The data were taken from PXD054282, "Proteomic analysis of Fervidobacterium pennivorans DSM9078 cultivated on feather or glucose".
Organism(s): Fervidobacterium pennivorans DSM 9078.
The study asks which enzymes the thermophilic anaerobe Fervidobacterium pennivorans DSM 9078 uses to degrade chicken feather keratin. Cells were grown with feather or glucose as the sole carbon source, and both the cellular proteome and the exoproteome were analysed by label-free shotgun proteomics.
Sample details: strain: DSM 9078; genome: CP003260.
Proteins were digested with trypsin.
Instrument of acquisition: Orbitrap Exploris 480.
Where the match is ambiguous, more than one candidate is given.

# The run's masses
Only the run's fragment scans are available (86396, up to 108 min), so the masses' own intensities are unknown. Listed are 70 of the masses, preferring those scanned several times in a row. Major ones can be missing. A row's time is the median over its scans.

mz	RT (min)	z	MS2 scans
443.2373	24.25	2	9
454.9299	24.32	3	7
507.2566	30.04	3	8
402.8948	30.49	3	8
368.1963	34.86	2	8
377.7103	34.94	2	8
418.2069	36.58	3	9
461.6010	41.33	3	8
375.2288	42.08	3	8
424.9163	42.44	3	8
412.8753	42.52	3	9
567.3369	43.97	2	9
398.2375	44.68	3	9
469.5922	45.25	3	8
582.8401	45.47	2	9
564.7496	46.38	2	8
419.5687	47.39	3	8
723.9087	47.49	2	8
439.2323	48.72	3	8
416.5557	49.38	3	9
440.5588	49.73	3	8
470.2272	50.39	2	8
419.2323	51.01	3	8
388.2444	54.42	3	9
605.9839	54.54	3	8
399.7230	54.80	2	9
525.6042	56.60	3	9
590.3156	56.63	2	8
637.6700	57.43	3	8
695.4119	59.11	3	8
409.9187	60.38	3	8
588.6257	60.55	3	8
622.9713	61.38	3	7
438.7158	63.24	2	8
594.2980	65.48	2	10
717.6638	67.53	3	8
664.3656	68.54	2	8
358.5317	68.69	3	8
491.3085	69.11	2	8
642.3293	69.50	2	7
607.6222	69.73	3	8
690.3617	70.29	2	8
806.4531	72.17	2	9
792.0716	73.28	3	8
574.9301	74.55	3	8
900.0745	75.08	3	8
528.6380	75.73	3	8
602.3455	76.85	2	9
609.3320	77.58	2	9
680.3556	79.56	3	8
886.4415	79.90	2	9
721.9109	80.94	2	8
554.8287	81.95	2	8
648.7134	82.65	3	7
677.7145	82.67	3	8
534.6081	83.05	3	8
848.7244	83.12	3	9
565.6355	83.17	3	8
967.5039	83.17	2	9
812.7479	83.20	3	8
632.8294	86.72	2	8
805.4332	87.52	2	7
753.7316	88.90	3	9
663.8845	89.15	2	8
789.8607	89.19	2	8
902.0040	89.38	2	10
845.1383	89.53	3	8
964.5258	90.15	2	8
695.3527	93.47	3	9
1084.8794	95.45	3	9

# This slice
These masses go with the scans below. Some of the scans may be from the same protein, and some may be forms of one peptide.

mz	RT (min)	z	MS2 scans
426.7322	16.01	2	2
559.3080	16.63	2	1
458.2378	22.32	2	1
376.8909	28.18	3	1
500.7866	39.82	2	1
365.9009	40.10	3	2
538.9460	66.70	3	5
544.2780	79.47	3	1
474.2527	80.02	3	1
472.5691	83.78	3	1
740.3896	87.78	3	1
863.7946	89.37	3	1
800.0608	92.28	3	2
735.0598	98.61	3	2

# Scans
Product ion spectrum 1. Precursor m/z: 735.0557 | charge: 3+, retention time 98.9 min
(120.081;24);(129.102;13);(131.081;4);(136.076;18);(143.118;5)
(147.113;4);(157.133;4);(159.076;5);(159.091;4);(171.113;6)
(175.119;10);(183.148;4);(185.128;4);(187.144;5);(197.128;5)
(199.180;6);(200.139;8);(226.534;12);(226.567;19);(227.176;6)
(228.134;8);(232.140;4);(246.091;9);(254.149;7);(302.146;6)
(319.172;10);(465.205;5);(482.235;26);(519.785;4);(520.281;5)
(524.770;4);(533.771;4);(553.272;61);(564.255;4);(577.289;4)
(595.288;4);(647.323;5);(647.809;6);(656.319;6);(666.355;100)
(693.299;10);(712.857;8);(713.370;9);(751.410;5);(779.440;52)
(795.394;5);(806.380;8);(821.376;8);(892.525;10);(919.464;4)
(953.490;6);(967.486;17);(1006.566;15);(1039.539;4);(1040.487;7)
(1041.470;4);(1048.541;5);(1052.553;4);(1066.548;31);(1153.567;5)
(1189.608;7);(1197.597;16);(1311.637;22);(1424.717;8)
Peak identities:
666.355 → y6
553.272 → y5
779.440 → y7
1066.548 → b11
482.235 → y4
1311.637 → b13
136.076 → imm Y
967.486 → b10
1197.597 → b12
1006.566 → y9
319.172 → y3
892.525 → y8
175.119 → y1
246.091 → internal MN
200.139 → internal NL-CO
712.857 → b14^2
228.134 → internal NL
1424.717 → b14
254.149 → b3-H2O
656.319 → b13^2
227.176 → internal LI
302.146 → y3-NH3
171.113 → internal IG
199.180 → internal LI-CO
647.809 → b13-NH3^2
143.118 → internal IG-CO
751.410 → b8
159.076 → b2
465.205 → y4-NH3
1048.541 → b11-H2O
131.081 → a2
524.770 → b11-H2O^2
232.140 → y2
185.128 → internal LA
157.133 → internal LA-CO
Best match: GTIGTIHATDVMNLILAYSGR
Est. probability: 0.50
Could also be: GTLGTIHATDVMNLILAYSGR - 0.50
The sequence fits with Ile and with Leu.
From: Probable 2,3-bisphosphoglycerate-independent phosphoglycerate mutase (apgM, H9UC07)

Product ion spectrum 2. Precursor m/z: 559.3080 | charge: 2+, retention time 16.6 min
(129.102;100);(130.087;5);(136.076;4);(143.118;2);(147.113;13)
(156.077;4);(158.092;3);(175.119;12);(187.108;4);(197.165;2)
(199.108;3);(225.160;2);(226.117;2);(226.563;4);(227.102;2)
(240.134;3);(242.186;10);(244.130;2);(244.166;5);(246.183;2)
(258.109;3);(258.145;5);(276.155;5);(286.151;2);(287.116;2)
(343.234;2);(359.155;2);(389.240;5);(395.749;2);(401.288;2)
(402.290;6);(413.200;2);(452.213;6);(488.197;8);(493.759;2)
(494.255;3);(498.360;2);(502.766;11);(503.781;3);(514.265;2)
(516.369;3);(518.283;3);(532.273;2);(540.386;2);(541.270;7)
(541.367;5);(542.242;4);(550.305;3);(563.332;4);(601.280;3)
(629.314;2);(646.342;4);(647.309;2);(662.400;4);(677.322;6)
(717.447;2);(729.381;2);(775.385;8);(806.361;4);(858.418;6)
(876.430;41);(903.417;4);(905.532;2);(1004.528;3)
Peak identities:
129.102 → y1-H2O
876.430 → y7
147.113 → y1
502.766 → y8^2
242.186 → b2
488.197 → internal TEQE
775.385 → y6
858.418 → y7-H2O
258.145 → y2-H2O
276.155 → y2
130.087 → y1-NH3
389.240 → y3
646.342 → y5
1004.528 → y8
550.305 → precursor-H2O^2
518.283 → y4
494.255 → y8-NH3^2
359.155 → internal TEQ
729.381 → b6
225.160 → b2-NH3
343.234 → b3
629.314 → y5-NH3
493.759 → y8-H2O^2
Best match: LKTEQEIEK
Est. probability: 0.99
From: Methionine aminopeptidase (map, H9UD75)

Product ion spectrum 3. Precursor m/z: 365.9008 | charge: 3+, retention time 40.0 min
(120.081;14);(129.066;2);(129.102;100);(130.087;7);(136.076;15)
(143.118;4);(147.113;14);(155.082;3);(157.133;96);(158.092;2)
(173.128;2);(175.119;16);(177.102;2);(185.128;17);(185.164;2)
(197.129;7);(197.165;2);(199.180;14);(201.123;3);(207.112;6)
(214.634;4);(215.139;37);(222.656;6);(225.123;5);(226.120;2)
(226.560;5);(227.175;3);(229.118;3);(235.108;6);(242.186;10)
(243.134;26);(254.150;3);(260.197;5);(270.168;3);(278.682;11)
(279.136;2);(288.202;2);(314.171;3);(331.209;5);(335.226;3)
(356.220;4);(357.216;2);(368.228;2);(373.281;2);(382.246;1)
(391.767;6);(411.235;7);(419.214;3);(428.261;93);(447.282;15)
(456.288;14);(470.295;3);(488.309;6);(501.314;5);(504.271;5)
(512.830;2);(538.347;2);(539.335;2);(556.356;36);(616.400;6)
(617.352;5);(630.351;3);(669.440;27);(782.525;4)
Peak identities:
157.133 → a2
428.261 → y4
215.139 → internal IE-CO
556.356 → y5
669.440 → y6
243.134 → internal IE
185.128 → b2
175.119 → y1
447.282 → y8-H2O^2
456.288 → y8^2
199.180 → internal LI-CO
278.682 → y5^2
242.186 → internal IK
411.235 → y4-NH3
391.767 → y7^2
331.209 → y3
225.123 → internal IE-H2O
214.634 → y4^2
356.220 → internal IEL
782.525 → y7
314.171 → b3
270.168 → y5-NH3^2
335.226 → y6^2
227.175 → internal LI
155.082 → internal PG
254.150 → internal PGV
539.335 → y5-NH3
512.830 → y9^2
158.092 → y1-NH3
382.246 → internal KPGV
Best match: AIELIKPGVR
Est. probability: 0.99
From: Methionine aminopeptidase (map, H9UD75)

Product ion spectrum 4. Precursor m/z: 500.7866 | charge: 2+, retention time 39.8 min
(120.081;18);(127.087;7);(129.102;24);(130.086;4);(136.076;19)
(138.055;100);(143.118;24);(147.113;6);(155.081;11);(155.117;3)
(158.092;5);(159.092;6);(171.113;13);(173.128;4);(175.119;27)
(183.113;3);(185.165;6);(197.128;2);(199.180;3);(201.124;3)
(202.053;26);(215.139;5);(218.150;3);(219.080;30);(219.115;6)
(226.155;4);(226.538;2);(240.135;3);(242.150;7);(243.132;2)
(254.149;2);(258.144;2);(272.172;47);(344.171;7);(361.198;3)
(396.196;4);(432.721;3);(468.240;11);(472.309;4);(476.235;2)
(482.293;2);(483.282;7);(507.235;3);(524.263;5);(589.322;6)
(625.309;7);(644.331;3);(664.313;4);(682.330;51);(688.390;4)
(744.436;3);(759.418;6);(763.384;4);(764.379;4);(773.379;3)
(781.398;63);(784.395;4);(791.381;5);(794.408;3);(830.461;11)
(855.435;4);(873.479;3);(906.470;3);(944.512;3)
Peak identities:
129.102 → y1-H2O
143.118 → a2
171.113 → b2
830.461 → y8
242.150 → b3
147.113 → y1
759.418 → y7
589.322 → y5
688.390 → y6
130.086 → y1-NH3
218.150 → y2
201.124 → y2-NH3
476.235 → y4
Best match: AVAAVLEEAK
Est. probability: 0.90
From: Methionine aminopeptidase (map, H9UD75)
Apparently also in the isolation window: AM(+15.99)VGTYWR (2+), giving y1 175.119, b2 219.080, y2 361.198, y3 524.263, y4 625.309, y5 682.330, y6 781.398

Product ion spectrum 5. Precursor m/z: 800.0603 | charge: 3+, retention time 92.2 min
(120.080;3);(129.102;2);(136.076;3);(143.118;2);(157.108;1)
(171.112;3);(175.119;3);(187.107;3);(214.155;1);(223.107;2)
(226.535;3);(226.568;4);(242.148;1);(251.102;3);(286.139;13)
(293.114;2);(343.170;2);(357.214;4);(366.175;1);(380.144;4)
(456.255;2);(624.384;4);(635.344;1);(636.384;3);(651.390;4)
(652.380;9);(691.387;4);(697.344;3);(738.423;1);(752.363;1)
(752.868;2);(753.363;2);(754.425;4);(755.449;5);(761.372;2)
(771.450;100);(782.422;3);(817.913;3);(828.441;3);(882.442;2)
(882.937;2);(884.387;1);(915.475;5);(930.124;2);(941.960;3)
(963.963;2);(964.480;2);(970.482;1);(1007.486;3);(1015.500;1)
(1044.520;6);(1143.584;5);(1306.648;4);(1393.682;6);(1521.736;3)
Peak identities:
286.139 → b3
1044.520 → y9
1393.682 → y12
1143.584 → y10
915.475 → y8
691.387 → y6
380.144 → internal SYE
1306.648 → y11
1007.486 → y17^2
136.076 → imm Y
1521.736 → y13
171.112 → b2
828.441 → y7
120.080 → imm F
175.119 → y1
697.344 → y12^2
817.913 → y14^2
761.372 → y13^2
753.363 → y13-NH3^2 iso1
752.868 → y13-NH3^2
882.937 → y15^2 iso1
143.118 → a2
963.963 → y16^2
882.442 → y15^2
752.363 → y13-H2O^2
157.108 → y1-H2O
Best match: LGDVSYEIQSYVESHGFNVVR
Est. probability: 0.99
From: Methionine aminopeptidase (map, H9UD75)

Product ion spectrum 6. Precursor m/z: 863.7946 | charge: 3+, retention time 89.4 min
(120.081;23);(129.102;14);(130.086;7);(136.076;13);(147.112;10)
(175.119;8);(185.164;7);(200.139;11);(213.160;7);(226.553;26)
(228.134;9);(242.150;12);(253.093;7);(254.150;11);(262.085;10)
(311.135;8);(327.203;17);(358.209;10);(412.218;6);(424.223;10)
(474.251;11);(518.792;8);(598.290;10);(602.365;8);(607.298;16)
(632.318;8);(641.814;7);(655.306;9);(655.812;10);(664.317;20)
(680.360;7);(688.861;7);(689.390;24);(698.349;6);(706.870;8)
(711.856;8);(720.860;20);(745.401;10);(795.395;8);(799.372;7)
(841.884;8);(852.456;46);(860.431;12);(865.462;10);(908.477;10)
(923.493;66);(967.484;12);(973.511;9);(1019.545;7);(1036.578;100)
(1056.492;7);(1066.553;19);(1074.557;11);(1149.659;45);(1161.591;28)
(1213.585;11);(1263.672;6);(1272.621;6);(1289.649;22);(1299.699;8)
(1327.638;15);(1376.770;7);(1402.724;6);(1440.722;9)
Peak identities:
1036.578 → y9
923.493 → y8
852.456 → b9
1149.659 → y10
689.390 → y6
720.860 → b14^2
664.317 → b13^2
1066.553 → b11
607.298 → b12^2
1327.638 → b13
129.102 → y1-H2O
136.076 → imm Y
967.484 → b10
200.139 → internal NL-CO
1213.585 → b12
254.150 → b3-H2O
262.085 → internal M(+15.99)N
655.812 → b13-NH3^2
147.112 → y1
598.290 → b12-H2O^2
228.134 → internal NL
1440.722 → b14
655.306 → b13-H2O^2
602.365 → y5
711.856 → b14-H2O^2
518.792 → y9^2
1376.770 → y12
130.086 → y1-NH3
1019.545 → y9-NH3
412.218 → b5-H2O
Best match: GTIGTIHATDVM(+15.99)NLILAYSGRLEK
Est. probability: 0.50
Could also be: GTLGTIHATDVM(+15.99)NLILAYSGRLEK - 0.50
The sequence fits with Ile and with Leu.
From: Probable 2,3-bisphosphoglycerate-independent phosphoglycerate mutase (apgM, H9UC07)

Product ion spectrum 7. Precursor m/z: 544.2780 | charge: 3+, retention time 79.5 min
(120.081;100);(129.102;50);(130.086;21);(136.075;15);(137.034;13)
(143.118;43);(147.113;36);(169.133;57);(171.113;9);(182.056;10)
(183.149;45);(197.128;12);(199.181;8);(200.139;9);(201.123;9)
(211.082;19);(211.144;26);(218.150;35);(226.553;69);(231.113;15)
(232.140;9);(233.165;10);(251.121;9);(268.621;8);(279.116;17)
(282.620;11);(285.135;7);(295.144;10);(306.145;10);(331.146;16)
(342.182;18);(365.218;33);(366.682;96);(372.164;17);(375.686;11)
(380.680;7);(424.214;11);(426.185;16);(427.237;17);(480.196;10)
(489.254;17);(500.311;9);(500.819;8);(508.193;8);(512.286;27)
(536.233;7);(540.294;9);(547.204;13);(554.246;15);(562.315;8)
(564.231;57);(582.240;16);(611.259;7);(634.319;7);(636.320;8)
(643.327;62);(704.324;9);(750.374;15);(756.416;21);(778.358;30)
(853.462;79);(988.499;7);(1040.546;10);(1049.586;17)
Peak identities:
120.081 → imm F
853.462 → y7
643.327 → y5
169.133 → internal PV-CO
564.231 → b5-H2O
129.102 → y1-H2O
183.149 → internal PI-CO
147.113 → y1
218.150 → y2
365.218 → y3
778.358 → b7
512.286 → y4
211.144 → internal PI
756.416 → y6
130.086 → y1-NH3
211.082 → b2
342.182 → internal PIM
372.164 → internal SFH
1049.586 → y9
489.254 → internal PIMF
279.116 → internal MF
427.237 → y7^2
582.240 → b5
331.146 → b6-H2O^2
426.185 → internal MFF
554.246 → a5
197.128 → internal PV
282.620 → b5-H2O^2
295.144 → internal FF
251.121 → internal MF-CO
201.123 → y2-NH3
200.139 → y2-H2O
636.320 → internal PIMFF
380.680 → b7-H2O^2
285.135 → internal FH
988.499 → b9
Best match: GH(+15.99)SFHPVPIMFFAK
Est. probability: 0.70
Could also be: another sequence or form - 0.30
From: Probable 2,3-bisphosphoglycerate-independent phosphoglycerate mutase (apgM, H9UC07), if the peptide is right

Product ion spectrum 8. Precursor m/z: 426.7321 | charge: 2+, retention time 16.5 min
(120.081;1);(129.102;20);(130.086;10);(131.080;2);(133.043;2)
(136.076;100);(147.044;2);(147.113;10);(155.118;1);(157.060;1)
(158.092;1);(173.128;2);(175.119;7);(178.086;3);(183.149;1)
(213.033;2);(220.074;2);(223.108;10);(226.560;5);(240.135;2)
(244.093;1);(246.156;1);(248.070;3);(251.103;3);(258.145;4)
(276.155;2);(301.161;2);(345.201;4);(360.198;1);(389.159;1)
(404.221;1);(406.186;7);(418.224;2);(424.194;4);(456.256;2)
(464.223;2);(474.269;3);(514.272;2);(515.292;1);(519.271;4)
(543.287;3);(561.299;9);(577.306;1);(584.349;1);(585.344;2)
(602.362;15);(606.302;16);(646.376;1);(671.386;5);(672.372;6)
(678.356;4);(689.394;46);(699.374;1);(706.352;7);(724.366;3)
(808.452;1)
Peak identities:
136.076 → imm Y
689.394 → y6
129.102 → y1-H2O
602.362 → y5
130.086 → y1-NH3
223.108 → a2
147.113 → y1
706.352 → b6
672.372 → y6-NH3
671.386 → y6-H2O
345.201 → y6^2
258.145 → y2-H2O
678.356 → a6
251.103 → b2
464.223 → b4
276.155 → y2
456.256 → internal GRLE
301.161 → internal SGR
584.349 → y5-H2O
577.306 → b5
Best match: YSGRLEK
Est. probability: 0.95
From: Probable 2,3-bisphosphoglycerate-independent phosphoglycerate mutase (apgM, H9UC07)

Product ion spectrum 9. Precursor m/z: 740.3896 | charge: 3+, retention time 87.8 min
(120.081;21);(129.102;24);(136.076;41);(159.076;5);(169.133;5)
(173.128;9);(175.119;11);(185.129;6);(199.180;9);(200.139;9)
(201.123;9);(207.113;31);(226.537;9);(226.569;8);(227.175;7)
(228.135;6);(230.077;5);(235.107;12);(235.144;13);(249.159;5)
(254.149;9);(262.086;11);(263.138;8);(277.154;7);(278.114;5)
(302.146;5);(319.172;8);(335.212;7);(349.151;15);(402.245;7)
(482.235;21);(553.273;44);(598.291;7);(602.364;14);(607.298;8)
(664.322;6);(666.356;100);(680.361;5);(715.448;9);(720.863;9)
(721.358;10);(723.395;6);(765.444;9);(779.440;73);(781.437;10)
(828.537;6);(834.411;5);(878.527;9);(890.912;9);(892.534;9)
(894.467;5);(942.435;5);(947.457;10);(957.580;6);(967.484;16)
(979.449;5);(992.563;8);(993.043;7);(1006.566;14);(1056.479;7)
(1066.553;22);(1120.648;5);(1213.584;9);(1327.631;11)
Peak identities:
666.356 → y6
779.440 → y7
553.273 → y5
136.076 → imm Y
207.113 → internal AY-CO
1066.553 → b11
482.235 → y4
967.484 → b10
1006.566 → y9
235.107 → internal AY
175.119 → y1
1327.631 → b13
262.086 → internal M(+15.99)N
199.180 → internal LI-CO
254.149 → b3-H2O
1213.584 → b12
720.863 → b14^2
200.139 → internal NL-CO
607.298 → b12^2
319.172 → y3
598.291 → b12-H2O^2
227.175 → internal LI
664.322 → b13^2
228.135 → internal NL
185.129 → internal LA
159.076 → b2
302.146 → y3-NH3
Best match: GTIGTIHATDVM(+15.99)NLILAYSGR
Est. probability: 0.50
Could also be: GTLGTIHATDVM(+15.99)NLILAYSGR - 0.50
The sequence fits with Ile and with Leu.
From: Probable 2,3-bisphosphoglycerate-independent phosphoglycerate mutase (apgM, H9UC07)

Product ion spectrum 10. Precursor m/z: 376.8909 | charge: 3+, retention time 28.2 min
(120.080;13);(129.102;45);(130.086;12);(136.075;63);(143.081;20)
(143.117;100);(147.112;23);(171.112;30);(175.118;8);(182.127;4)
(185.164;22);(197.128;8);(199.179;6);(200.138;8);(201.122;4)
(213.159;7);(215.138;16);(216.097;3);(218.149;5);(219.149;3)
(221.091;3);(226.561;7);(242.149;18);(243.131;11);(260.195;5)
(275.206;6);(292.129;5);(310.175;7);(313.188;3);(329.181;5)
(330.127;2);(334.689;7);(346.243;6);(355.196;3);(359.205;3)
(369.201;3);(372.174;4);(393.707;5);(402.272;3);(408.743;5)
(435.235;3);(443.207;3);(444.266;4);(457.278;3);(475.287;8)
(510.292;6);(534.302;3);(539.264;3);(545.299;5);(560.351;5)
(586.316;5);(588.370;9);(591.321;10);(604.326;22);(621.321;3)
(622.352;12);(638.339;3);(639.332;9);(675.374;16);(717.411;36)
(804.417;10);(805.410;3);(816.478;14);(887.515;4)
Against scan 4, the neutral mass is about 128.09 Da heavier. The peaks in common include scan 4's b2, b3 and y1. Moved by the same mass: scan 4's y2 to 346.243 (y3 here), y4 to 604.326 (y5 here), y5 to 717.411 (y6 here), y6 to 816.478 (y7 here), y7 to 887.515 (y8 here).
Peak identities:
143.117 → a2
129.102 → y1-H2O
717.411 → y6
171.112 → b2
147.112 → y1
604.326 → y5
185.164 → internal VL-CO
143.081 → internal AA
242.149 → b3
215.138 → internal LE-CO
816.478 → y7
130.086 → y1-NH3
243.131 → internal LE
475.287 → y4
200.138 → internal AK
213.159 → internal VL
346.243 → y3
275.206 → y2
329.181 → internal EAK
408.743 → y7^2
586.316 → y5-H2O
372.174 → internal LEE
444.266 → y8^2
887.515 → y8
359.205 → y6^2
313.188 → b4
457.278 → y4-H2O
330.127 → internal EEA
Best match: AVAAVLEEAKK
Est. probability: 0.99
From: Methionine aminopeptidase (map, H9UD75)

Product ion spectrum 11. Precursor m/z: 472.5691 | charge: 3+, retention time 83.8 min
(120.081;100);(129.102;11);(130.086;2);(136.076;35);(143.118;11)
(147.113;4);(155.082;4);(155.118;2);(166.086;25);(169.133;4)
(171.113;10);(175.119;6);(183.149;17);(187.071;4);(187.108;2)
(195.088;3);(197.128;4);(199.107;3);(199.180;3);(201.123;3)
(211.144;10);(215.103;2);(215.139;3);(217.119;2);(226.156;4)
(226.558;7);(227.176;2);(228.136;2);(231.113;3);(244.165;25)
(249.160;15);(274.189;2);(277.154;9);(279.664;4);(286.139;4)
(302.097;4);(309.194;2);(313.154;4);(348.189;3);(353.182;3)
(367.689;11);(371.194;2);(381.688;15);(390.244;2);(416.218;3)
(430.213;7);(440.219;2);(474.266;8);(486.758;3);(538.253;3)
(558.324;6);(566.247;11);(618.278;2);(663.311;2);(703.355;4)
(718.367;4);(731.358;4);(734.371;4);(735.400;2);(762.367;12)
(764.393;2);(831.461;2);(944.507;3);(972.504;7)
Peak identities:
120.081 → imm F
166.086 → y1
381.688 → b7^2
762.367 → b7
566.247 → b5
430.213 → b8^2
972.504 → b9
313.154 → y2
734.371 → a7
195.088 → b2
486.758 → b9^2
538.253 → a5
944.507 → a9
Best match: GHSFHPVPIMFF
Est. probability: 0.99
From: Probable 2,3-bisphosphoglycerate-independent phosphoglycerate mutase (apgM, H9UC07)

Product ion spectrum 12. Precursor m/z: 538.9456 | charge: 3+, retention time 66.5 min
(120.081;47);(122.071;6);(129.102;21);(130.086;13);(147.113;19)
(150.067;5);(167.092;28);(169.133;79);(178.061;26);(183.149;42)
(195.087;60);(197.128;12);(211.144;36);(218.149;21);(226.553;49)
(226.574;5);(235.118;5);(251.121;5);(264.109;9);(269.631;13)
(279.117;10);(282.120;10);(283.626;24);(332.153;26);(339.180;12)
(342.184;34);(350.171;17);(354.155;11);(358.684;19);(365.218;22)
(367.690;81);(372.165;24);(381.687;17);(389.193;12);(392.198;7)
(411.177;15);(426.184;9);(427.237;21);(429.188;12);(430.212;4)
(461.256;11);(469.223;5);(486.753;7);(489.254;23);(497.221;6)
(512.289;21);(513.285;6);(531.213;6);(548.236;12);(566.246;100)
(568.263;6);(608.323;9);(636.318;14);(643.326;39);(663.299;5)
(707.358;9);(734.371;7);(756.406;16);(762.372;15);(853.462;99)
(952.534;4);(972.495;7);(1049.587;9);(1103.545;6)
Compared with scan 11, this peptide measures about 199.13 Da heavier. Recurring here: scan 11's b2, b5, b7, b7^2, b8^2, b9 and b9^2. Moved by the same mass: that scan's y1 to 365.218 (y3 here), y2 to 512.289 (y4 here).
Peak identities:
566.246 → b5
853.462 → y7
169.133 → internal PV-CO
195.087 → b2
120.081 → imm F
183.149 → internal PI-CO
643.326 → y5
211.144 → internal PI
342.184 → internal PIM
167.092 → a2
332.153 → b6^2
372.165 → internal HSF
283.626 → b5^2
489.254 → internal PIMF
365.218 → y3
129.102 → y1-H2O
427.237 → y7^2
512.289 → y4
218.149 → y2
147.113 → y1
381.687 → b7^2
756.406 → y6
411.177 → b4-H2O
762.372 → b7
636.318 → internal PIMFF
130.086 → y1-NH3
197.128 → internal PV
548.236 → b5-H2O
429.188 → b4
354.155 → internal HSF-H2O
282.120 → b3
279.117 → internal MF
1049.587 → y9
707.358 → internal PIMFFA
426.184 → internal MFF
264.109 → b3-H2O
486.753 → b9^2
734.371 → a7
392.198 → internal IMF
972.495 → b9
497.221 → internal MFFA
1103.545 → b10
235.118 → internal HP
251.121 → internal MF-CO
663.299 → b6
430.212 → b8^2
952.534 → y8
Best match: GHSFHPVPIMFFAK
Est. probability: 0.99
From: Probable 2,3-bisphosphoglycerate-independent phosphoglycerate mutase (apgM, H9UC07)

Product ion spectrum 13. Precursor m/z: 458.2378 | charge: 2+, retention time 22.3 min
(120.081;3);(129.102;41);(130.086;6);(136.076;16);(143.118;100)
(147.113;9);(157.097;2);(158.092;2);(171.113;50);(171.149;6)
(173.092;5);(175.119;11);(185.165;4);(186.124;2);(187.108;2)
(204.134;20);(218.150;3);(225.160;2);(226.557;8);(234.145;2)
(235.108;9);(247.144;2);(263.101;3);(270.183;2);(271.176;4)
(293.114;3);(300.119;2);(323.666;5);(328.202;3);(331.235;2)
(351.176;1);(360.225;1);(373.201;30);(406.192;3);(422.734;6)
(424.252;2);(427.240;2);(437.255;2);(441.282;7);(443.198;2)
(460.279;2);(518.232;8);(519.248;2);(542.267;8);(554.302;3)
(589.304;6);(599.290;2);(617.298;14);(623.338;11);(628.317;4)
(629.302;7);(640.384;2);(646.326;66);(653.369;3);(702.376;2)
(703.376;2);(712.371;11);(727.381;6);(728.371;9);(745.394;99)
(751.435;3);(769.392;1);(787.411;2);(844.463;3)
Peak identities:
129.102 → y1-H2O
204.134 → y2
147.113 → y1
235.108 → a2
130.086 → y1-NH3
554.302 → y6
120.081 → imm F
263.101 → b2
653.369 → y7
186.124 → y2-H2O
187.108 → y2-NH3
360.225 → y4
Best match: DFVGHGVGK
Est. probability: 0.75
Could also be: another sequence or form - 0.25
From: Methionine aminopeptidase (map, H9UD75), if the peptide is right
Apparently also in the isolation window: YKYELAK (2+), giving y2 218.150, y3 331.235, y4 460.279, y5 623.338, y6 751.435

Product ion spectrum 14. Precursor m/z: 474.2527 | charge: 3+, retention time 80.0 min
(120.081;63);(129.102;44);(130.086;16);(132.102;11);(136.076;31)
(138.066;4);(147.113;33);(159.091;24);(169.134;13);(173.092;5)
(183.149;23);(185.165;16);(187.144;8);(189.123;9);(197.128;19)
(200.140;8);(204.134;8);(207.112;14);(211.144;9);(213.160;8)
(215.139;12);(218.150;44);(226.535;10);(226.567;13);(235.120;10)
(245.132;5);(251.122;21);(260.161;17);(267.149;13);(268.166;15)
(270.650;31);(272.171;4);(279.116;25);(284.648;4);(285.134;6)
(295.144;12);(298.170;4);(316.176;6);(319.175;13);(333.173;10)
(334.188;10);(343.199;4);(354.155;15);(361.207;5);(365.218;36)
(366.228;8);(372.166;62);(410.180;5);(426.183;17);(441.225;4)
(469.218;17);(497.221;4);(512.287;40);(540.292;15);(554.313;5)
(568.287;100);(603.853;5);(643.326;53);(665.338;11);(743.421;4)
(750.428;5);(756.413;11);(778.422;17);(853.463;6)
Relative to scan 12, this peptide measures about 194.08 Da lighter. Shared peaks include that scan's y1, y2, y3, y4, y5, y6 and y7. Shifted by that mass, divided by the ion's charge: that scan's b5 to 372.166 (b3 here), b6 to 469.218 (b4 here), b7 to 568.287 (b5 here), b7^2 to 284.648 (b5^2 here), b8^2 to 333.173 (b6^2 here).
Peak identities:
568.287 → b5
120.081 → imm F
372.166 → b3
643.326 → y5
218.150 → y2
129.102 → y1-H2O
512.287 → y4
365.218 → y3
147.113 → y1
279.116 → internal MF
183.149 → internal PI-CO
251.122 → internal MF-CO
197.128 → internal PV
778.422 → b7
469.218 → b4
426.183 → internal MFF
130.086 → y1-NH3
354.155 → b3-H2O
540.292 → a5
207.112 → a2
169.134 → internal PV-CO
267.149 → internal FF-CO
295.144 → internal FF
665.338 → b6
756.413 → y6
334.188 → internal HPV
235.120 → internal HP
333.173 → b6^2
211.144 → internal PI
200.140 → y2-H2O
853.463 → y7
285.134 → internal FH
750.428 → a7
245.132 → internal IM
441.225 → a4
284.648 → b5^2
497.221 → internal MFFA
Best match: SFHPVPIMFFAK
Est. probability: 0.99
From: Probable 2,3-bisphosphoglycerate-independent phosphoglycerate mutase (apgM, H9UC07)

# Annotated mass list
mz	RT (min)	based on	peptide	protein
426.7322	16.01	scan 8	YSGRLEK	apgM
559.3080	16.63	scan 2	LKTEQEIEK	map
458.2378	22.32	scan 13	DFVGHGVGK (uncertain)	map, if the peptide is right
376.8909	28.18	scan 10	AVAAVLEEAKK	map
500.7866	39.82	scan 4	AVAAVLEEAK	map
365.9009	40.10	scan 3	AIELIKPGVR	map
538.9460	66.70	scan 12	GHSFHPVPIMFFAK	apgM
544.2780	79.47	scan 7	GH(+15.99)SFHPVPIMFFAK (uncertain)	apgM, if the peptide is right
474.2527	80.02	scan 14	SFHPVPIMFFAK	apgM
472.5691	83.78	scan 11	GHSFHPVPIMFF	apgM
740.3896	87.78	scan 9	GTIGTIHATDVM(+15.99)NLILAYSGR (I or L uncertain)	apgM
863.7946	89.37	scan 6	GTIGTIHATDVM(+15.99)NLILAYSGRLEK (I or L uncertain)	apgM
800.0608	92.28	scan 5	LGDVSYEIQSYVESHGFNVVR	map
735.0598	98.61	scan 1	GTIGTIHATDVMNLILAYSGR (I or L uncertain)	apgM

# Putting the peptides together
- Scans 1, 6, 8, 9, 11, 12 and 14: 6 peptides of Probable 2,3-bisphosphoglycerate-independent phosphoglycerate mutase (apgM, H9UC07). These scans cover residues 346-359 and 377-400 of its 403 residues. Scan 7 may belong here too.
- Scans 2, 3, 4, 5 and 10: 5 peptides of Methionine aminopeptidase (map, H9UD75). These scans cover residues 4-12, 19-29 and 134-164 of its 249 residues. Scan 13 may belong here too.